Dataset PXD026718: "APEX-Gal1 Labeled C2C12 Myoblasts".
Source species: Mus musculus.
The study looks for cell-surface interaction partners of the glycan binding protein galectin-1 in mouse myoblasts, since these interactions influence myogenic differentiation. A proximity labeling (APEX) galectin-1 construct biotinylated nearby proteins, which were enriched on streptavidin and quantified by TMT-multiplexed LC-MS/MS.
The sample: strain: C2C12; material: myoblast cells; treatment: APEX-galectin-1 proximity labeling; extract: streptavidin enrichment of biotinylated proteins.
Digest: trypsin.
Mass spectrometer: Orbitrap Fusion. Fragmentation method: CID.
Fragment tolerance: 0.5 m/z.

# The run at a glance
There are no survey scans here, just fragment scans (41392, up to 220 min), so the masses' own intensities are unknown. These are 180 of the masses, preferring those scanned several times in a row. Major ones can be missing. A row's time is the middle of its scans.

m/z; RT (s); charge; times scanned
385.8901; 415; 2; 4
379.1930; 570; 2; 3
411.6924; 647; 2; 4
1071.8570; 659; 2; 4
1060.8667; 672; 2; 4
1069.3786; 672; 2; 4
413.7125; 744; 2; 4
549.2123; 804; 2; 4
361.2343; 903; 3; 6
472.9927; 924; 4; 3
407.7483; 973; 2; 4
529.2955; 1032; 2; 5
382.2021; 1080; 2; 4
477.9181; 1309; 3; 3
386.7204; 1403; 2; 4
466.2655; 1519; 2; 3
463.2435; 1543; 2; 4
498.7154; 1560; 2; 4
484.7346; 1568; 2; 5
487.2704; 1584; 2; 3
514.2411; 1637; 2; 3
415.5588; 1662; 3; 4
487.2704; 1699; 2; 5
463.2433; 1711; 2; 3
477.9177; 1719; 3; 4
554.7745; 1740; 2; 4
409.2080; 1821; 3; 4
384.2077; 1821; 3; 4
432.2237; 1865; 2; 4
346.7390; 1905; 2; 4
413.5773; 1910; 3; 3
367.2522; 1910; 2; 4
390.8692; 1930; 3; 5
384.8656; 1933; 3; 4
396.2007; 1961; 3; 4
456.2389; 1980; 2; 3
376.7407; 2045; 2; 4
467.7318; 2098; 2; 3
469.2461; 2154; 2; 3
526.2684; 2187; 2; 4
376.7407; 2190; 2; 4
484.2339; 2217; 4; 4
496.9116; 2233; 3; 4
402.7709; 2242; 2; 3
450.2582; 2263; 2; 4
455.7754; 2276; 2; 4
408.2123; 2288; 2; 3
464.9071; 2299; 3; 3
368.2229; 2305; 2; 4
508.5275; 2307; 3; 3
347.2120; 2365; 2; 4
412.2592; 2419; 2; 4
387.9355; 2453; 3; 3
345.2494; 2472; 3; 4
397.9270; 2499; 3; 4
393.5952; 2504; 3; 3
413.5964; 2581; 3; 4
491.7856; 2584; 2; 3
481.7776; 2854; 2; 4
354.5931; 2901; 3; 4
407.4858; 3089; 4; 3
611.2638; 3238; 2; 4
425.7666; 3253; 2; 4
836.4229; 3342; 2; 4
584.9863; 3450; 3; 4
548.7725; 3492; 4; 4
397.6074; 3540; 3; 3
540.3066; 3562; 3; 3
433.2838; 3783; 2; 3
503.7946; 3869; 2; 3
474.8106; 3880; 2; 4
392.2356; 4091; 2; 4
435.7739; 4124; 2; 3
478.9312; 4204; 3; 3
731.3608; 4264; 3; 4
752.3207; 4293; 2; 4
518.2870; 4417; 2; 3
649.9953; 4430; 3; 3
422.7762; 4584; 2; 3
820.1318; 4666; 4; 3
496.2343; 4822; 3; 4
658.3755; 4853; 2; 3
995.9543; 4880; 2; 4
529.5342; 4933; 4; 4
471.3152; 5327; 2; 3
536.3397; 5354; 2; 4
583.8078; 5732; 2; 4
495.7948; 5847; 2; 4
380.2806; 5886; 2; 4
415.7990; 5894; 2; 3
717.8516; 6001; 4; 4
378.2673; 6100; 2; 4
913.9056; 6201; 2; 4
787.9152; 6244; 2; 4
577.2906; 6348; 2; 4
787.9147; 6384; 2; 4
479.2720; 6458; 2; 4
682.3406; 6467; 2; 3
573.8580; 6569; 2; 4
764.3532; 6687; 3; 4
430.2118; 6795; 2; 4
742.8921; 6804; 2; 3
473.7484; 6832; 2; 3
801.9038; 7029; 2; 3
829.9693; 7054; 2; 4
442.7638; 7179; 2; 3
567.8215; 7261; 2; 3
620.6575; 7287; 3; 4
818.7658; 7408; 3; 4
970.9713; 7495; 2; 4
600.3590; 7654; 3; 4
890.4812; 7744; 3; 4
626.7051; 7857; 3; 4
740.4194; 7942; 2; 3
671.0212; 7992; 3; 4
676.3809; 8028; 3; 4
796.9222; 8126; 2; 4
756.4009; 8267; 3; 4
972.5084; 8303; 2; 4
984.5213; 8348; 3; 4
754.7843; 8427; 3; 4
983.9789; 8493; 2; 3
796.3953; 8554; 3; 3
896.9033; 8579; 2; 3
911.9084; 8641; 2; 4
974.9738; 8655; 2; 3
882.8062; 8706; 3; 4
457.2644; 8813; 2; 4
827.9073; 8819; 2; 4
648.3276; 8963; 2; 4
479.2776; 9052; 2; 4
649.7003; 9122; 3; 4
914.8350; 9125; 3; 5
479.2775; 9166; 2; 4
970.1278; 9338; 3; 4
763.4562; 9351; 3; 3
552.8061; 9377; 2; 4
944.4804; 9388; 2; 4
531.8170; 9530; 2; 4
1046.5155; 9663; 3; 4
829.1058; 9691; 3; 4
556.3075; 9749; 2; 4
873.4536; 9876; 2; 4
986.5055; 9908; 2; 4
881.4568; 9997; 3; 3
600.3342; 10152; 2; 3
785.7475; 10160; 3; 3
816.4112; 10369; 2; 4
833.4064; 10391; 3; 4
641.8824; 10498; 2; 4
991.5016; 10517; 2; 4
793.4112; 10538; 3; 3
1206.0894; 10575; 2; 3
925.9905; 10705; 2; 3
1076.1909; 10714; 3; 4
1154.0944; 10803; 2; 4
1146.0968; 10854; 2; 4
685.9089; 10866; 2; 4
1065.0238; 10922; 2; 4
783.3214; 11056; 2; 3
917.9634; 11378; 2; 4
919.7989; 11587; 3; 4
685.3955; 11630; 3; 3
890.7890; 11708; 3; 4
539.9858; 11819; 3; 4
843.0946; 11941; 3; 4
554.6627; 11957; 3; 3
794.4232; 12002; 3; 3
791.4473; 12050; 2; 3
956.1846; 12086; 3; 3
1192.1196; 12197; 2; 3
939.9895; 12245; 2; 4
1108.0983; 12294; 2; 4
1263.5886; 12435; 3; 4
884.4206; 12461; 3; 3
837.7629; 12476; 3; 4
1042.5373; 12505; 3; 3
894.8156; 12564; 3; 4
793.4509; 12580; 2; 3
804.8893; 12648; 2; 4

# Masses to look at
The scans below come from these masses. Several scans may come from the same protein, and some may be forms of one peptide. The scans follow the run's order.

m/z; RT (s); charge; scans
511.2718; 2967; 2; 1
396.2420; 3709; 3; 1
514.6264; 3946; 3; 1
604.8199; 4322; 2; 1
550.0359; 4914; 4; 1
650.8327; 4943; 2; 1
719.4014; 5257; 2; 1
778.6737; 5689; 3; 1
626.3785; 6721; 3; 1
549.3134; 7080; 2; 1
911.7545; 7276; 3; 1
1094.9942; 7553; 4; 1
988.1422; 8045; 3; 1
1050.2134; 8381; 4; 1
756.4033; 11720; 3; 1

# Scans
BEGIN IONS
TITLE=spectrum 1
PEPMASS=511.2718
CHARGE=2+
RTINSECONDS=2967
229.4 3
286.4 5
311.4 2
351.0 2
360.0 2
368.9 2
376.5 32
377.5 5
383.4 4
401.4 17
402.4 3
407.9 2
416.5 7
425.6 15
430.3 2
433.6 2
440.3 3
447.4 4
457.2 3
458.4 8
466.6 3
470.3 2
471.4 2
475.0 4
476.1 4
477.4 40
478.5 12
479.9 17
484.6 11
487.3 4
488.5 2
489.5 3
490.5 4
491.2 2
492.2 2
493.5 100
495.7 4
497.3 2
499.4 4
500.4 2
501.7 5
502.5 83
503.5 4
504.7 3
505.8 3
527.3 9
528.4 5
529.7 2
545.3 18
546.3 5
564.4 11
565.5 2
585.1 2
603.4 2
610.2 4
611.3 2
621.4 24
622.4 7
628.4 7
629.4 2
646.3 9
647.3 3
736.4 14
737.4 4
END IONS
Match: GDLDGSTK[TMT6plex]
Estimated confidence: confident
Protein: Fibulin-2 (Fbln2, P37889)
Annotated peaks: {"precursor-H2O++": 502.5, "y2": 477.4, "y1": 376.5, "y4": 621.4, "b6": 545.3, "b4": 401.4, "y6++": 425.6, "y5": 736.4, "y2 M+1": 478.5, "y3": 564.4, "b7": 646.3, "b6-H2O": 527.3, "b5": 458.4, "b7-H2O": 628.4, "y4 M+1": 622.4, "b6 M+1": 546.3, "y1 M+1": 377.5, "y5 M+1": 737.4, "b7 M+1": 647.3, "b4 M+1": 402.4, "b5-H2O": 440.3, "y3 M+1": 565.5, "y4-H2O": 603.4, "b7-H2O M+1": 629.4}

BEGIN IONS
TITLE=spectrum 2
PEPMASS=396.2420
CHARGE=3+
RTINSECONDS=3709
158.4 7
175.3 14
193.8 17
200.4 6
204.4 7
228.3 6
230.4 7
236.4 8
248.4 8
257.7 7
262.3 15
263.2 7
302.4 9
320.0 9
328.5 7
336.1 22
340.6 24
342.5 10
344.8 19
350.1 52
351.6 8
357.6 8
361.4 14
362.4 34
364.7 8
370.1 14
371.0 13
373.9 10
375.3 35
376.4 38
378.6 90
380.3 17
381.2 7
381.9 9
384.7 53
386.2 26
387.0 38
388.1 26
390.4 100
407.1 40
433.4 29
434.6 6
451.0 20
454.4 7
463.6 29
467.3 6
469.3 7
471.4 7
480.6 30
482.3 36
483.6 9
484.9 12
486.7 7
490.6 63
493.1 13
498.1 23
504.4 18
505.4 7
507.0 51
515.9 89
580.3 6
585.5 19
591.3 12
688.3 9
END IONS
Match: [TMT6plex]-RLPSELSR
Estimated confidence: confident
Protein: Cytokine receptor-like factor 1 (Crlf1, Q9JM58)
Annotated peaks: {"precursor-H2O+++": 390.4, "b7++": 507.0, "b5++": 407.1, "y3": 375.3, "b6++": 463.6, "b1": 386.2, "y6++": 344.8, "y4": 504.4, "b1++": 193.8, "y2": 262.3, "y1": 175.3, "y5": 591.3, "b4++": 342.5, "y6": 688.3, "a2": 471.4, "y4 M+1": 505.4}

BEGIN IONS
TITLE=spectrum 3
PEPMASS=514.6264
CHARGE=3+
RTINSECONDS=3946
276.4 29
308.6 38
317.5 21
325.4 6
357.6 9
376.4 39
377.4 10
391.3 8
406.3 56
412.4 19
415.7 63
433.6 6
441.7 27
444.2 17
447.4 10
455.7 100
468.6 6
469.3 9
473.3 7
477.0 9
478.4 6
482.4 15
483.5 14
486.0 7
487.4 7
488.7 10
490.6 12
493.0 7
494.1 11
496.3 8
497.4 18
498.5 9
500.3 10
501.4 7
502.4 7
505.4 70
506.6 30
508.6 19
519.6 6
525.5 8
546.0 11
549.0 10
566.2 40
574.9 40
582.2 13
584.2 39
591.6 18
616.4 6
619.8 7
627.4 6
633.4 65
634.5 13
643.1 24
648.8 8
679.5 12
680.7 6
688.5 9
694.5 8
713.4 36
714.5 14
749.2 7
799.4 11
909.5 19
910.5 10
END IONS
Match: SPARPGFPVQEK[TMT6plex]
Estimated confidence: confident
Protein: Fibulin-2 (Fbln2, P37889)
Annotated peaks: {"b9++": 455.7, "y2": 505.4, "y3": 633.4, "b11-H2O++": 574.9, "y8++ or b6": 566.2, "y1": 376.4, "b11++": 584.2, "b7": 713.4, "y2 M+1": 506.6, "y3++": 317.5, "b9": 909.5, "b4": 412.4, "b7 M+1": 714.5, "y3 M+1": 634.5, "y10++": 679.5, "y6++": 488.7, "y1 M+1": 377.4, "b9 M+1": 910.5, "y2-H2O": 487.4, "y3-NH3": 616.4, "b10++": 519.6}

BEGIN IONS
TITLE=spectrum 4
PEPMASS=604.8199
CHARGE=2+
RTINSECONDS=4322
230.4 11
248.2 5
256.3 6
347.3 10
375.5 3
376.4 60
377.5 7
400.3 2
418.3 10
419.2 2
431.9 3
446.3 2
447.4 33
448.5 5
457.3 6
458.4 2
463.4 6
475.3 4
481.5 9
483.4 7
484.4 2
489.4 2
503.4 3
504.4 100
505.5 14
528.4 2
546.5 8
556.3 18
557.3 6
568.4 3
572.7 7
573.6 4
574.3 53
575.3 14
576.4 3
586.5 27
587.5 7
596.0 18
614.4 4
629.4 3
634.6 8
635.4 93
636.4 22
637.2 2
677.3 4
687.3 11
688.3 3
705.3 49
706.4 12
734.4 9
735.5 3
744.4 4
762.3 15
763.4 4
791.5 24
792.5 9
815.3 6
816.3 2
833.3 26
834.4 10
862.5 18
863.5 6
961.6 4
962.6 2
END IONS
Match: SC[Carbamidomethyl]VAGVMGAK[TMT6plex]
Estimated confidence: confident
Protein: Fibulin-2 (Fbln2, P37889)
Annotated peaks: {"y3": 504.4, "y4": 635.4, "y1": 376.4, "b6": 574.3, "b7": 705.3, "y2": 447.4, "b9": 833.3, "y6": 791.5, "y4 M+1": 636.4, "b6-H2O": 556.3, "y7": 862.5, "precursor-H2O++": 596.0, "b8": 762.3, "y3 M+1": 505.5, "b6 M+1": 575.3, "b7 M+1": 706.4, "b7-H2O": 687.3, "b4": 418.3, "b9 M+1": 834.4, "b3": 347.3, "y5": 734.4, "y6 M+1": 792.5, "y8++": 481.5, "y1 M+1": 377.5, "b6-H2O M+1": 557.3, "y7 M+1": 863.5, "b9-H2O": 815.3, "b5-H2O": 457.3, "b2": 248.2, "y2 M+1": 448.5, "b8 M+1": 763.4, "a7": 677.3, "b5": 475.3, "b8-H2O": 744.4, "y8": 961.6, "y5 M+1": 735.5, "b7-H2O M+1": 688.3, "b4 M+1": 419.2, "b5-H2O M+1": 458.4, "b4-H2O": 400.3, "b9-H2O M+1": 816.3, "y8 M+1": 962.6}

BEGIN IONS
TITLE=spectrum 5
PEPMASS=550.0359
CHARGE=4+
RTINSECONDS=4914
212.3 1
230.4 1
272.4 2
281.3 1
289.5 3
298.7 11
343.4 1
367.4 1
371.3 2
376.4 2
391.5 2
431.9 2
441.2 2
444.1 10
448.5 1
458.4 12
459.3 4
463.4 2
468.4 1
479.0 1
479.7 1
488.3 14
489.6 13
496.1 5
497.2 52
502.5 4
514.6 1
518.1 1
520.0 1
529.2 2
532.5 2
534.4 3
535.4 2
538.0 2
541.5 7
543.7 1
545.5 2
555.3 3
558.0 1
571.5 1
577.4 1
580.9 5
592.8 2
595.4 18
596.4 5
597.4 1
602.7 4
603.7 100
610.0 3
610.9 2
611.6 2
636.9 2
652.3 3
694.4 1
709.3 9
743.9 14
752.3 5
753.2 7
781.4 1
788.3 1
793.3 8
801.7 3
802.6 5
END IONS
Match: [TMT6plex]-FRAEEDIDPNSVHSVPR
Estimated confidence: confident
Protein: Fibulin-2 (Fbln2, P37889)
Annotated peaks: {"b8++": 603.7, "y9++": 497.2, "y5": 595.4, "y9-NH3++ or y9-H2O++": 488.3, "b6++": 489.6, "y4": 458.4, "y5++": 298.7, "b10++": 709.3, "b12-H2O++ or b12-NH3++": 793.3, "y5 M+1": 596.4, "b11++": 752.3, "y4 M+1": 459.3, "y3": 371.3}

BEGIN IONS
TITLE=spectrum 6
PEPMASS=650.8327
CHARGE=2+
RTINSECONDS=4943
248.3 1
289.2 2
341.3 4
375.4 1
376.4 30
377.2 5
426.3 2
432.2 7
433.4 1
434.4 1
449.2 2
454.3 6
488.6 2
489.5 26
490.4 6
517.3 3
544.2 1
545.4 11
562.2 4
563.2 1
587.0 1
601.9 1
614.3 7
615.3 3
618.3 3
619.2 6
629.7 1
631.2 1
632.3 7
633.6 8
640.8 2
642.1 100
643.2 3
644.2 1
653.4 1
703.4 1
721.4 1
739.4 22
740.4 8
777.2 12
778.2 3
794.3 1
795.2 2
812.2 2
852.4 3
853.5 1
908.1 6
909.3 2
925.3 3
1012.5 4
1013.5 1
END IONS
Match: QC[Carbamidomethyl]C[Carbamidomethyl]ISYLK[TMT6plex]
Estimated confidence: confident
Protein: Fibulin-2 (Fbln2, P37889)
Annotated peaks: {"precursor-H2O++": 642.1, "y1": 376.4, "y2": 489.5, "y4": 739.4, "b4-NH3": 545.4, "y4 M+1": 740.4, "b3-NH3": 432.2, "b5-NH3": 632.3, "y2 M+1": 490.4, "y1 M+1": 377.2, "y6": 1012.5, "b4": 562.2, "y5": 852.4, "b7": 925.3, "b6-NH3": 795.2, "b6": 812.2, "b3-NH3 M+1": 433.4, "y5 M+1": 853.5, "y6 M+1": 1013.5, "b4 M+1": 563.2}

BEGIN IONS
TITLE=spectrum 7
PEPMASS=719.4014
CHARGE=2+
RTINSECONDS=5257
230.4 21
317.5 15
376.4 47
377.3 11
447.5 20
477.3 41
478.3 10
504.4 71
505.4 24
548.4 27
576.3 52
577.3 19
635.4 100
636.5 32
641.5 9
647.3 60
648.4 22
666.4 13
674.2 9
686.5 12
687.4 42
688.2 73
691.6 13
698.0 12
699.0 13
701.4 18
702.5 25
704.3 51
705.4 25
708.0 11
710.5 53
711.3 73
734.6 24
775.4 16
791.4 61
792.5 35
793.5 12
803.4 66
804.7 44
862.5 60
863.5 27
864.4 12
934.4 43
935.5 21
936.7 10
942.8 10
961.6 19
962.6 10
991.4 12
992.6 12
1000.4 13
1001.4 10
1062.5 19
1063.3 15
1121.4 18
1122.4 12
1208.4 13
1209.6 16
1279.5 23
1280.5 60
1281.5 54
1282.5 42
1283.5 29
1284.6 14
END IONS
Against scan 4, this peptide measures about 229.16 Da heavier. Recurring here: scan 4's y1, y3, y4, y6, y7 and y8. Moved by the same mass: that scan's b2 to 477.3, b3 to 576.3, b4 to 647.3, b5 to 704.3, b6 to 803.4.
Match: [TMT6plex]-SC[Carbamidomethyl]VAGVMGAK[TMT6plex]
Estimated confidence: confident
Protein: Fibulin-2 (Fbln2, P37889)
Annotated peaks: {"y4": 635.4, "y3": 504.4, "b6": 803.4, "y6": 791.4, "y7": 862.5, "b4": 647.3, "precursor-H2O++": 710.5, "b3": 576.3, "b5": 704.3, "y1": 376.4, "b7": 934.4, "b2": 477.3, "y6 M+1": 792.5, "y4 M+1": 636.5, "a3": 548.4, "y7 M+1": 863.5, "b5 M+1": 705.4, "y3 M+1": 505.4, "b4 M+1": 648.4, "b7 M+1": 935.5, "y8": 961.6, "b9": 1062.5, "b3 M+1": 577.3, "a6": 775.4, "b9 M+1": 1063.3, "b8": 991.4, "y1 M+1": 377.3, "y8 M+1": 962.6, "b2 M+1": 478.3}

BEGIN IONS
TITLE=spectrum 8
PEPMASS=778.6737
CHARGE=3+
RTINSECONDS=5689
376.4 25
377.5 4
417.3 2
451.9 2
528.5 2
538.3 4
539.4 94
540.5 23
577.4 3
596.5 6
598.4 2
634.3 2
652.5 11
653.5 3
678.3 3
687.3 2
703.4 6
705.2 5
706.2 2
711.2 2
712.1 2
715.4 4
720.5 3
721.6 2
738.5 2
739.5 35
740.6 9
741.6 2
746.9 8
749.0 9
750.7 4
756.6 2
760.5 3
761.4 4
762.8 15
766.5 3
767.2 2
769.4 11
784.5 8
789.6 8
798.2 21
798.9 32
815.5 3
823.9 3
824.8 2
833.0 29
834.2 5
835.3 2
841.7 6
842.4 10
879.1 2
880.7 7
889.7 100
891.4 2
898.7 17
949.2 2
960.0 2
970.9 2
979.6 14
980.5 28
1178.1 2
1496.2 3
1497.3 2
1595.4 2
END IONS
Match: EGETC[Carbamidomethyl]GAEDNDTC[Carbamidomethyl]GVSLYK[TMT6plex]
Estimated confidence: confident
Protein: Fibulin-2 (Fbln2, P37889)
Annotated peaks: {"b17-H2O++": 889.7, "y2": 539.4, "y4": 739.5, "b16-H2O++": 833.0, "y1": 376.4, "y2 M+1": 540.5, "b15++": 798.2, "b17++": 898.7, "b18++": 979.6, "y3": 652.5, "b14++": 749.0, "y4 M+1": 740.6, "b15-H2O++": 789.6, "b7": 705.2, "y1 M+1": 377.5, "b5": 577.4, "b13++": 720.5, "y12++": 815.5, "y3 M+1": 653.5, "y7++": 528.5, "b18-H2O++": 970.9, "b4": 417.3, "b7 M+1": 706.2, "b6": 634.3}

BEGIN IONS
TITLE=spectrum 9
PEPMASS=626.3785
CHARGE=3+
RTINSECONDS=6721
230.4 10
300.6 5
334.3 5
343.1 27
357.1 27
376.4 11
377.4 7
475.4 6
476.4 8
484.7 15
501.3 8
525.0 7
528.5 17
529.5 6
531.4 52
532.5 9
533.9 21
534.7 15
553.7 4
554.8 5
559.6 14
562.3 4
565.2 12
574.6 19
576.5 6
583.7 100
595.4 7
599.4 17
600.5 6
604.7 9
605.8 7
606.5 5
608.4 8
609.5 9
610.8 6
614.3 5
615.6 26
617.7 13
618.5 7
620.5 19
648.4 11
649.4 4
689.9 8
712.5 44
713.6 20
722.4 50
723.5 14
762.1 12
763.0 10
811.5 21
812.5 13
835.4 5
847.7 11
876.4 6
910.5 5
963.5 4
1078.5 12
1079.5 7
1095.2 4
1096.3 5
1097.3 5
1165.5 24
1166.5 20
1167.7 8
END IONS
Match: LAGLK[TMT6plex]PGTVYFVQVR
Estimated confidence: confident
Protein: Cytokine receptor-like factor 1 (Crlf1, Q9JM58)
Annotated peaks: {"y10++": 583.7, "b5": 712.5, "b5++": 357.1, "b10++": 615.6, "y10": 1165.5, "b9++": 533.9, "y6": 811.5, "b5 M+1": 713.6, "y10 M+1": 1166.5, "precursor-H2O+++": 620.5, "b8++": 484.7, "y6 M+1": 812.5, "y11++": 762.1, "y13+++": 565.2, "y5": 648.4, "y4": 501.3, "b9-H2O++": 525.0, "b8-H2O++": 475.4, "b10-H2O++": 606.5, "y7": 910.5, "y5 M+1": 649.4}

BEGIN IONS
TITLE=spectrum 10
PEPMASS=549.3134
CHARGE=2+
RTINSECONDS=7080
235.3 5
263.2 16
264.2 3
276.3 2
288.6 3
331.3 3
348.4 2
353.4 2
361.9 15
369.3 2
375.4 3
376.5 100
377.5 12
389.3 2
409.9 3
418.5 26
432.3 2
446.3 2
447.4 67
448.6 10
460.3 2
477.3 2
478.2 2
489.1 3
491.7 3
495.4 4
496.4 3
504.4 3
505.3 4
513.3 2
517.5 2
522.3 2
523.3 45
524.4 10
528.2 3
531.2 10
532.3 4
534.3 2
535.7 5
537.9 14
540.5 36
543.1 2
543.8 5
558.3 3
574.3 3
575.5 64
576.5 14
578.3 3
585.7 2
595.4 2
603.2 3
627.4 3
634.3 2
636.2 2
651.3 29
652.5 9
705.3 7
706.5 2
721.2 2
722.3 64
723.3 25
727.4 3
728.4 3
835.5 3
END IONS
Match: DFLFQAK[TMT6plex]
Estimated confidence: confident
Protein: Cytokine receptor-like factor 1 (Crlf1, Q9JM58)
Annotated peaks: {"y1 or b3": 376.5, "y2": 447.4, "y4 or b6": 722.3, "y3": 575.5, "b4": 523.3, "precursor-H2O++": 540.5, "b5": 651.3, "y5++": 418.5, "b2": 263.2, "y4++": 361.9, "y3 M+1": 576.5, "b4 M+1": 524.4, "y2 M+1": 448.6, "b5 M+1": 652.5, "a2": 235.3, "b4-H2O": 505.3, "b5-NH3": 634.3, "a3": 348.4}

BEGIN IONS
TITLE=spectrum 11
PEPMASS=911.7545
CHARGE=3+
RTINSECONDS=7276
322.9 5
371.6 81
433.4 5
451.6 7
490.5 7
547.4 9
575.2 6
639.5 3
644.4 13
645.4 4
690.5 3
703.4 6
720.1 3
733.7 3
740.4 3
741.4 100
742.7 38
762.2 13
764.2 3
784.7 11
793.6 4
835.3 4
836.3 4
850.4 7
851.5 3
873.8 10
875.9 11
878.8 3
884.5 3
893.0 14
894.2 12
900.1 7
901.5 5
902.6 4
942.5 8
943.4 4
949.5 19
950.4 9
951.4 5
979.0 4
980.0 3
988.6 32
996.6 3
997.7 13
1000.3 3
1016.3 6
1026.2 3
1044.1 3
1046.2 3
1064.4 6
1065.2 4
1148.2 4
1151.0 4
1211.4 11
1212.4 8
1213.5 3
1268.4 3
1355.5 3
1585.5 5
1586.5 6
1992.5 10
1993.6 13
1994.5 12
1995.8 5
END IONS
Match: VPAGQSYFVDFGSTEC[Carbamidomethyl]SC[Carbamidomethyl]PPGGGK[TMT6plex]
Estimated confidence: confident
Protein: Fibulin-2 (Fbln2, P37889)
Annotated peaks: {"y6": 741.4, "y6++": 371.6, "y8": 988.6, "b9": 949.5, "y15++": 893.0, "y13++": 762.2, "y5": 644.4, "b11": 1211.4, "b15-H2O++": 784.7, "b16++": 873.8, "y4": 547.4, "b9 M+1": 950.4, "b11 M+1": 1212.4, "y16++": 942.5, "b8": 850.4, "b7": 703.4, "y2": 433.4, "y5++": 322.9, "y7": 901.5, "y14++": 835.3, "y5 M+1": 645.4, "b22++": 1151.0, "b8 M+1": 851.5, "y10++": 639.5}

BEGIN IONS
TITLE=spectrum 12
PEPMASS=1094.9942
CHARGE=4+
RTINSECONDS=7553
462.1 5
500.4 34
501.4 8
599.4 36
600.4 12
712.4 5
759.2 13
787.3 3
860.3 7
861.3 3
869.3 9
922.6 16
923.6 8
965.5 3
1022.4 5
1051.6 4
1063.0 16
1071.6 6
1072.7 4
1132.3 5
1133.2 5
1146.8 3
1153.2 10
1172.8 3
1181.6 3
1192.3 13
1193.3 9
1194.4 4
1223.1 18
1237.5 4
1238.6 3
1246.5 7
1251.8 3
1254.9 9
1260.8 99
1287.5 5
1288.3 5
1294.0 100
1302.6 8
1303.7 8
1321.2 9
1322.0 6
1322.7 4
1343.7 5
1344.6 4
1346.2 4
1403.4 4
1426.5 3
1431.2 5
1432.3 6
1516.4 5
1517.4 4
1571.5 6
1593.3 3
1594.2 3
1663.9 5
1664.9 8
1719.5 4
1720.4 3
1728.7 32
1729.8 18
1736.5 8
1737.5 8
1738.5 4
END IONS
Match: [TMT6plex]-AEGQSC[Carbamidomethyl]ESNPNLGYPC[Carbamidomethyl]NHVM[Oxidation]LSC[Carbamidomethyl]C[Carbamidomethyl]EGEEPLIVPEVR
Estimated confidence: probable
Protein: Fibulin-2 (Fbln2, P37889)
Annotated peaks: {"b21-H2O++ or b21-NH3++": 1294.0, "y5": 599.4, "y4": 500.4, "b28++": 1728.7, "y27+++": 1063.0, "y8": 922.6, "b9 or y20++": 1192.3, "b12++": 759.2, "y5 M+1": 600.4, "y32+++": 1254.9, "y22++": 1321.2, "y4 M+1": 501.4, "b21++": 1302.6, "y8 M+1": 923.6, "b27++": 1663.9, "y24++": 1431.2, "y6": 712.4, "b22++": 1346.2, "y9": 1051.6, "y27++": 1593.3}

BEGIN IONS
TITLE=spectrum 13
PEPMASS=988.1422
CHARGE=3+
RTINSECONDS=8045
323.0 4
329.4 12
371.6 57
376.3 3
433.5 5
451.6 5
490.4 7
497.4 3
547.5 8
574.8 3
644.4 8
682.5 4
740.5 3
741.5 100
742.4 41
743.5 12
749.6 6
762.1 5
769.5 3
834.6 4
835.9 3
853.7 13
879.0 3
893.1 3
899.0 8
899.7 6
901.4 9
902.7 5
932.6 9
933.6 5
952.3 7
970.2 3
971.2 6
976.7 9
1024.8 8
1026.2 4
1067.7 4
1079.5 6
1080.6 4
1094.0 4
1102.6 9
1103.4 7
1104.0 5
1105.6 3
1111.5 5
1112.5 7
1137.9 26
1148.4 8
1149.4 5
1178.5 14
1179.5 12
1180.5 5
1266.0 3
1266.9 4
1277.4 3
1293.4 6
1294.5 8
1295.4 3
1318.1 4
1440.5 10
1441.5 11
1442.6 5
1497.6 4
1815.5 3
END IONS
Relative to scan 11, the neutral mass is about 229.16 Da heavier. Shared peaks include scan 11's y2, y4, y5, y6, y6++, y7, y13++ and y15++. Moved by the same mass: scan 11's b7 to 932.6, b8 to 1079.5, b9 to 1178.5, b11 to 1440.5.
Match: [TMT6plex]-VPAGQSYFVDFGSTEC[Carbamidomethyl]SC[Carbamidomethyl]PPGGGK[TMT6plex]
Estimated confidence: confident
Protein: Fibulin-2 (Fbln2, P37889)
Annotated peaks: {"y6": 741.5, "y6++": 371.6, "y6 M+1": 742.4, "b9": 1178.5, "b9 M+1": 1179.5, "b1": 329.4, "b11 M+1": 1441.5, "b11": 1440.5, "b7": 932.6, "y7": 901.4, "b18-H2O++": 1102.6, "y5": 644.4, "b23++": 1294.5, "y9": 1148.4, "b15-H2O++": 899.0, "y4": 547.5, "y3": 490.4, "b8": 1079.5, "b12++": 749.6, "y9 M+1": 1149.4, "b18++": 1111.5, "b7 M+1": 933.6, "y13++": 762.1, "y2": 433.5, "b8 M+1": 1080.6, "b5": 682.5, "b14-H2O++": 834.6, "y15++": 893.1, "b3": 497.4, "y1": 376.3, "b12-H2O++": 740.5, "b6": 769.5, "y9++": 574.8}

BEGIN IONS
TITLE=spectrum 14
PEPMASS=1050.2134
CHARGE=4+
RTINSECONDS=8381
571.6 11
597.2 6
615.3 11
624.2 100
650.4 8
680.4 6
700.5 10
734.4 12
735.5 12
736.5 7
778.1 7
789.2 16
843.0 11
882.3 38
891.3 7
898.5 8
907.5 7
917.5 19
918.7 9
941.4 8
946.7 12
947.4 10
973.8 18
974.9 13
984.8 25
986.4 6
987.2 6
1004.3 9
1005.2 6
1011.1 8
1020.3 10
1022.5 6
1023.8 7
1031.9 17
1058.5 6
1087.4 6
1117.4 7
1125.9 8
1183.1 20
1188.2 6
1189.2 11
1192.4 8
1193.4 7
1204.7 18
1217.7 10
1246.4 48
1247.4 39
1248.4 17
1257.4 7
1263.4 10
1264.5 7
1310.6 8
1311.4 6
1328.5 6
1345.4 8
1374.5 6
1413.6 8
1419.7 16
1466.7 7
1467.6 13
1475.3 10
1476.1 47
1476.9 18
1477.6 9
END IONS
Match: [TMT6plex]-DLIETC[Carbamidomethyl]C[Carbamidomethyl]AAGQQWAIDNDEC[Carbamidomethyl]QEIPENGAQSDIC[Carbamidomethyl]R isolated at M+2
Estimated confidence: likely
Competing matches: [TMT6plex]-DLIETC[Carbamidomethyl]C[Carbamidomethyl]AAGQQWAIDN[Deamidated]DEC[Carbamidomethyl]QEIPENGAQSDIC[Carbamidomethyl]R isolated at M+1, unlikely; [TMT6plex]-DLIETC[Carbamidomethyl]C[Carbamidomethyl]AAGQ[Deamidated]QWAIDNDEC[Carbamidomethyl]QEIPENGAQSDIC[Carbamidomethyl]R isolated at M+1, unlikely
Protein: Fibulin-2 (Fbln2, P37889), if the peptide is right
Annotated peaks for the leading candidate: {"y11++": 624.2, "y11": 1246.4, "b23++": 1476.1, "y11 M+1": 1247.4, "b13++": 882.3, "y25++": 1467.6, "b3": 571.6, "b4": 700.5, "y9": 1020.3, "y21++": 1217.7, "y5": 650.4, "y22++": 1310.6, "y17++": 1011.1, "b8": 1192.4, "b8 M+1": 1193.4, "y12++": 680.4, "y23++": 1374.5}

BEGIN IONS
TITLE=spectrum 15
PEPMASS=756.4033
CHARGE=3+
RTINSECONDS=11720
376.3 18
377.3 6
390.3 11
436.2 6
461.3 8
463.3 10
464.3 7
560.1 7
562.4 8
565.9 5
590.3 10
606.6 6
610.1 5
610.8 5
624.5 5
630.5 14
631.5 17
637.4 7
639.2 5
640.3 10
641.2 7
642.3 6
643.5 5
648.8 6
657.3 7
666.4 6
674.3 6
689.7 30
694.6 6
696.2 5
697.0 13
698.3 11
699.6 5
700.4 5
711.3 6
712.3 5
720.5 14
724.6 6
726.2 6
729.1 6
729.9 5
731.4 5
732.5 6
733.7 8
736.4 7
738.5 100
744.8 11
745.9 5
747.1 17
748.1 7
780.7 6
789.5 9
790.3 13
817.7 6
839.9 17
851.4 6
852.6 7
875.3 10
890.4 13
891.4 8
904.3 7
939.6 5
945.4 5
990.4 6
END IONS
Match: [TMT6plex]-DLALFTPYEIWVEATNR
Estimated confidence: confident
Protein: Cytokine receptor-like factor 1 (Crlf1, Q9JM58)
Annotated peaks: {"y11++": 689.7, "b12++": 839.9, "b9-H2O++": 631.5, "b6": 890.4, "b11++": 790.3, "b10++": 697.0, "y3": 390.3, "y5": 590.3, "b9++": 640.3, "y7": 875.3, "b5": 789.5, "y4": 461.3, "b6 M+1": 891.4}

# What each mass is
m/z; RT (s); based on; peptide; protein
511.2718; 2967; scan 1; GDLDGSTK[TMT6plex]; Fbln2
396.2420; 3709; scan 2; [TMT6plex]-RLPSELSR; Crlf1
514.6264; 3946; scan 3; SPARPGFPVQEK[TMT6plex]; Fbln2
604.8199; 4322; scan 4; SC[Carbamidomethyl]VAGVMGAK[TMT6plex]; Fbln2
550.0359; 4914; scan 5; [TMT6plex]-FRAEEDIDPNSVHSVPR; Fbln2
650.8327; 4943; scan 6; QC[Carbamidomethyl]C[Carbamidomethyl]ISYLK[TMT6plex]; Fbln2
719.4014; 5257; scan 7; [TMT6plex]-SC[Carbamidomethyl]VAGVMGAK[TMT6plex]; Fbln2
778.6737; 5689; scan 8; EGETC[Carbamidomethyl]GAEDNDTC[Carbamidomethyl]GVSLYK[TMT6plex]; Fbln2
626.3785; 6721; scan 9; LAGLK[TMT6plex]PGTVYFVQVR; Crlf1
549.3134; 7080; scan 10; DFLFQAK[TMT6plex]; Crlf1
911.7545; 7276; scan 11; VPAGQSYFVDFGSTEC[Carbamidomethyl]SC[Carbamidomethyl]PPGGGK[TMT6plex]; Fbln2
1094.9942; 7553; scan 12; [TMT6plex]-AEGQSC[Carbamidomethyl]ESNPNLGYPC[Carbamidomethyl]NHVM[Oxidation]LSC[Carbamidomethyl]C[Carbamidomethyl]EGEEPLIVPEVR; Fbln2
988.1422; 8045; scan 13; [TMT6plex]-VPAGQSYFVDFGSTEC[Carbamidomethyl]SC[Carbamidomethyl]PPGGGK[TMT6plex]; Fbln2
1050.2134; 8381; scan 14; [TMT6plex]-DLIETC[Carbamidomethyl]C[Carbamidomethyl]AAGQQWAIDNDEC[Carbamidomethyl]QEIPENGAQSDIC[Carbamidomethyl]R isolated at M+2 (uncertain); Fbln2, if the peptide is right
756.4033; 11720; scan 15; [TMT6plex]-DLALFTPYEIWVEATNR; Crlf1

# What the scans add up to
- Scans 1, 3, 4, 5, 6, 7, 8, 11, 12 and 13: 8 peptides of Fibulin-2 (Fbln2, P37889). These scans cover residues 82-105, 303-314, 405-429, 468-475, 478-506 and 520-555 of its 1221 residues. Scan 14 may belong here too.
- Scans 2, 9, 10 and 15: 4 peptides of Cytokine receptor-like factor 1 (Crlf1, Q9JM58). These scans cover residues 85-92, 203-219, 268-274 and 301-315 of its 425 residues.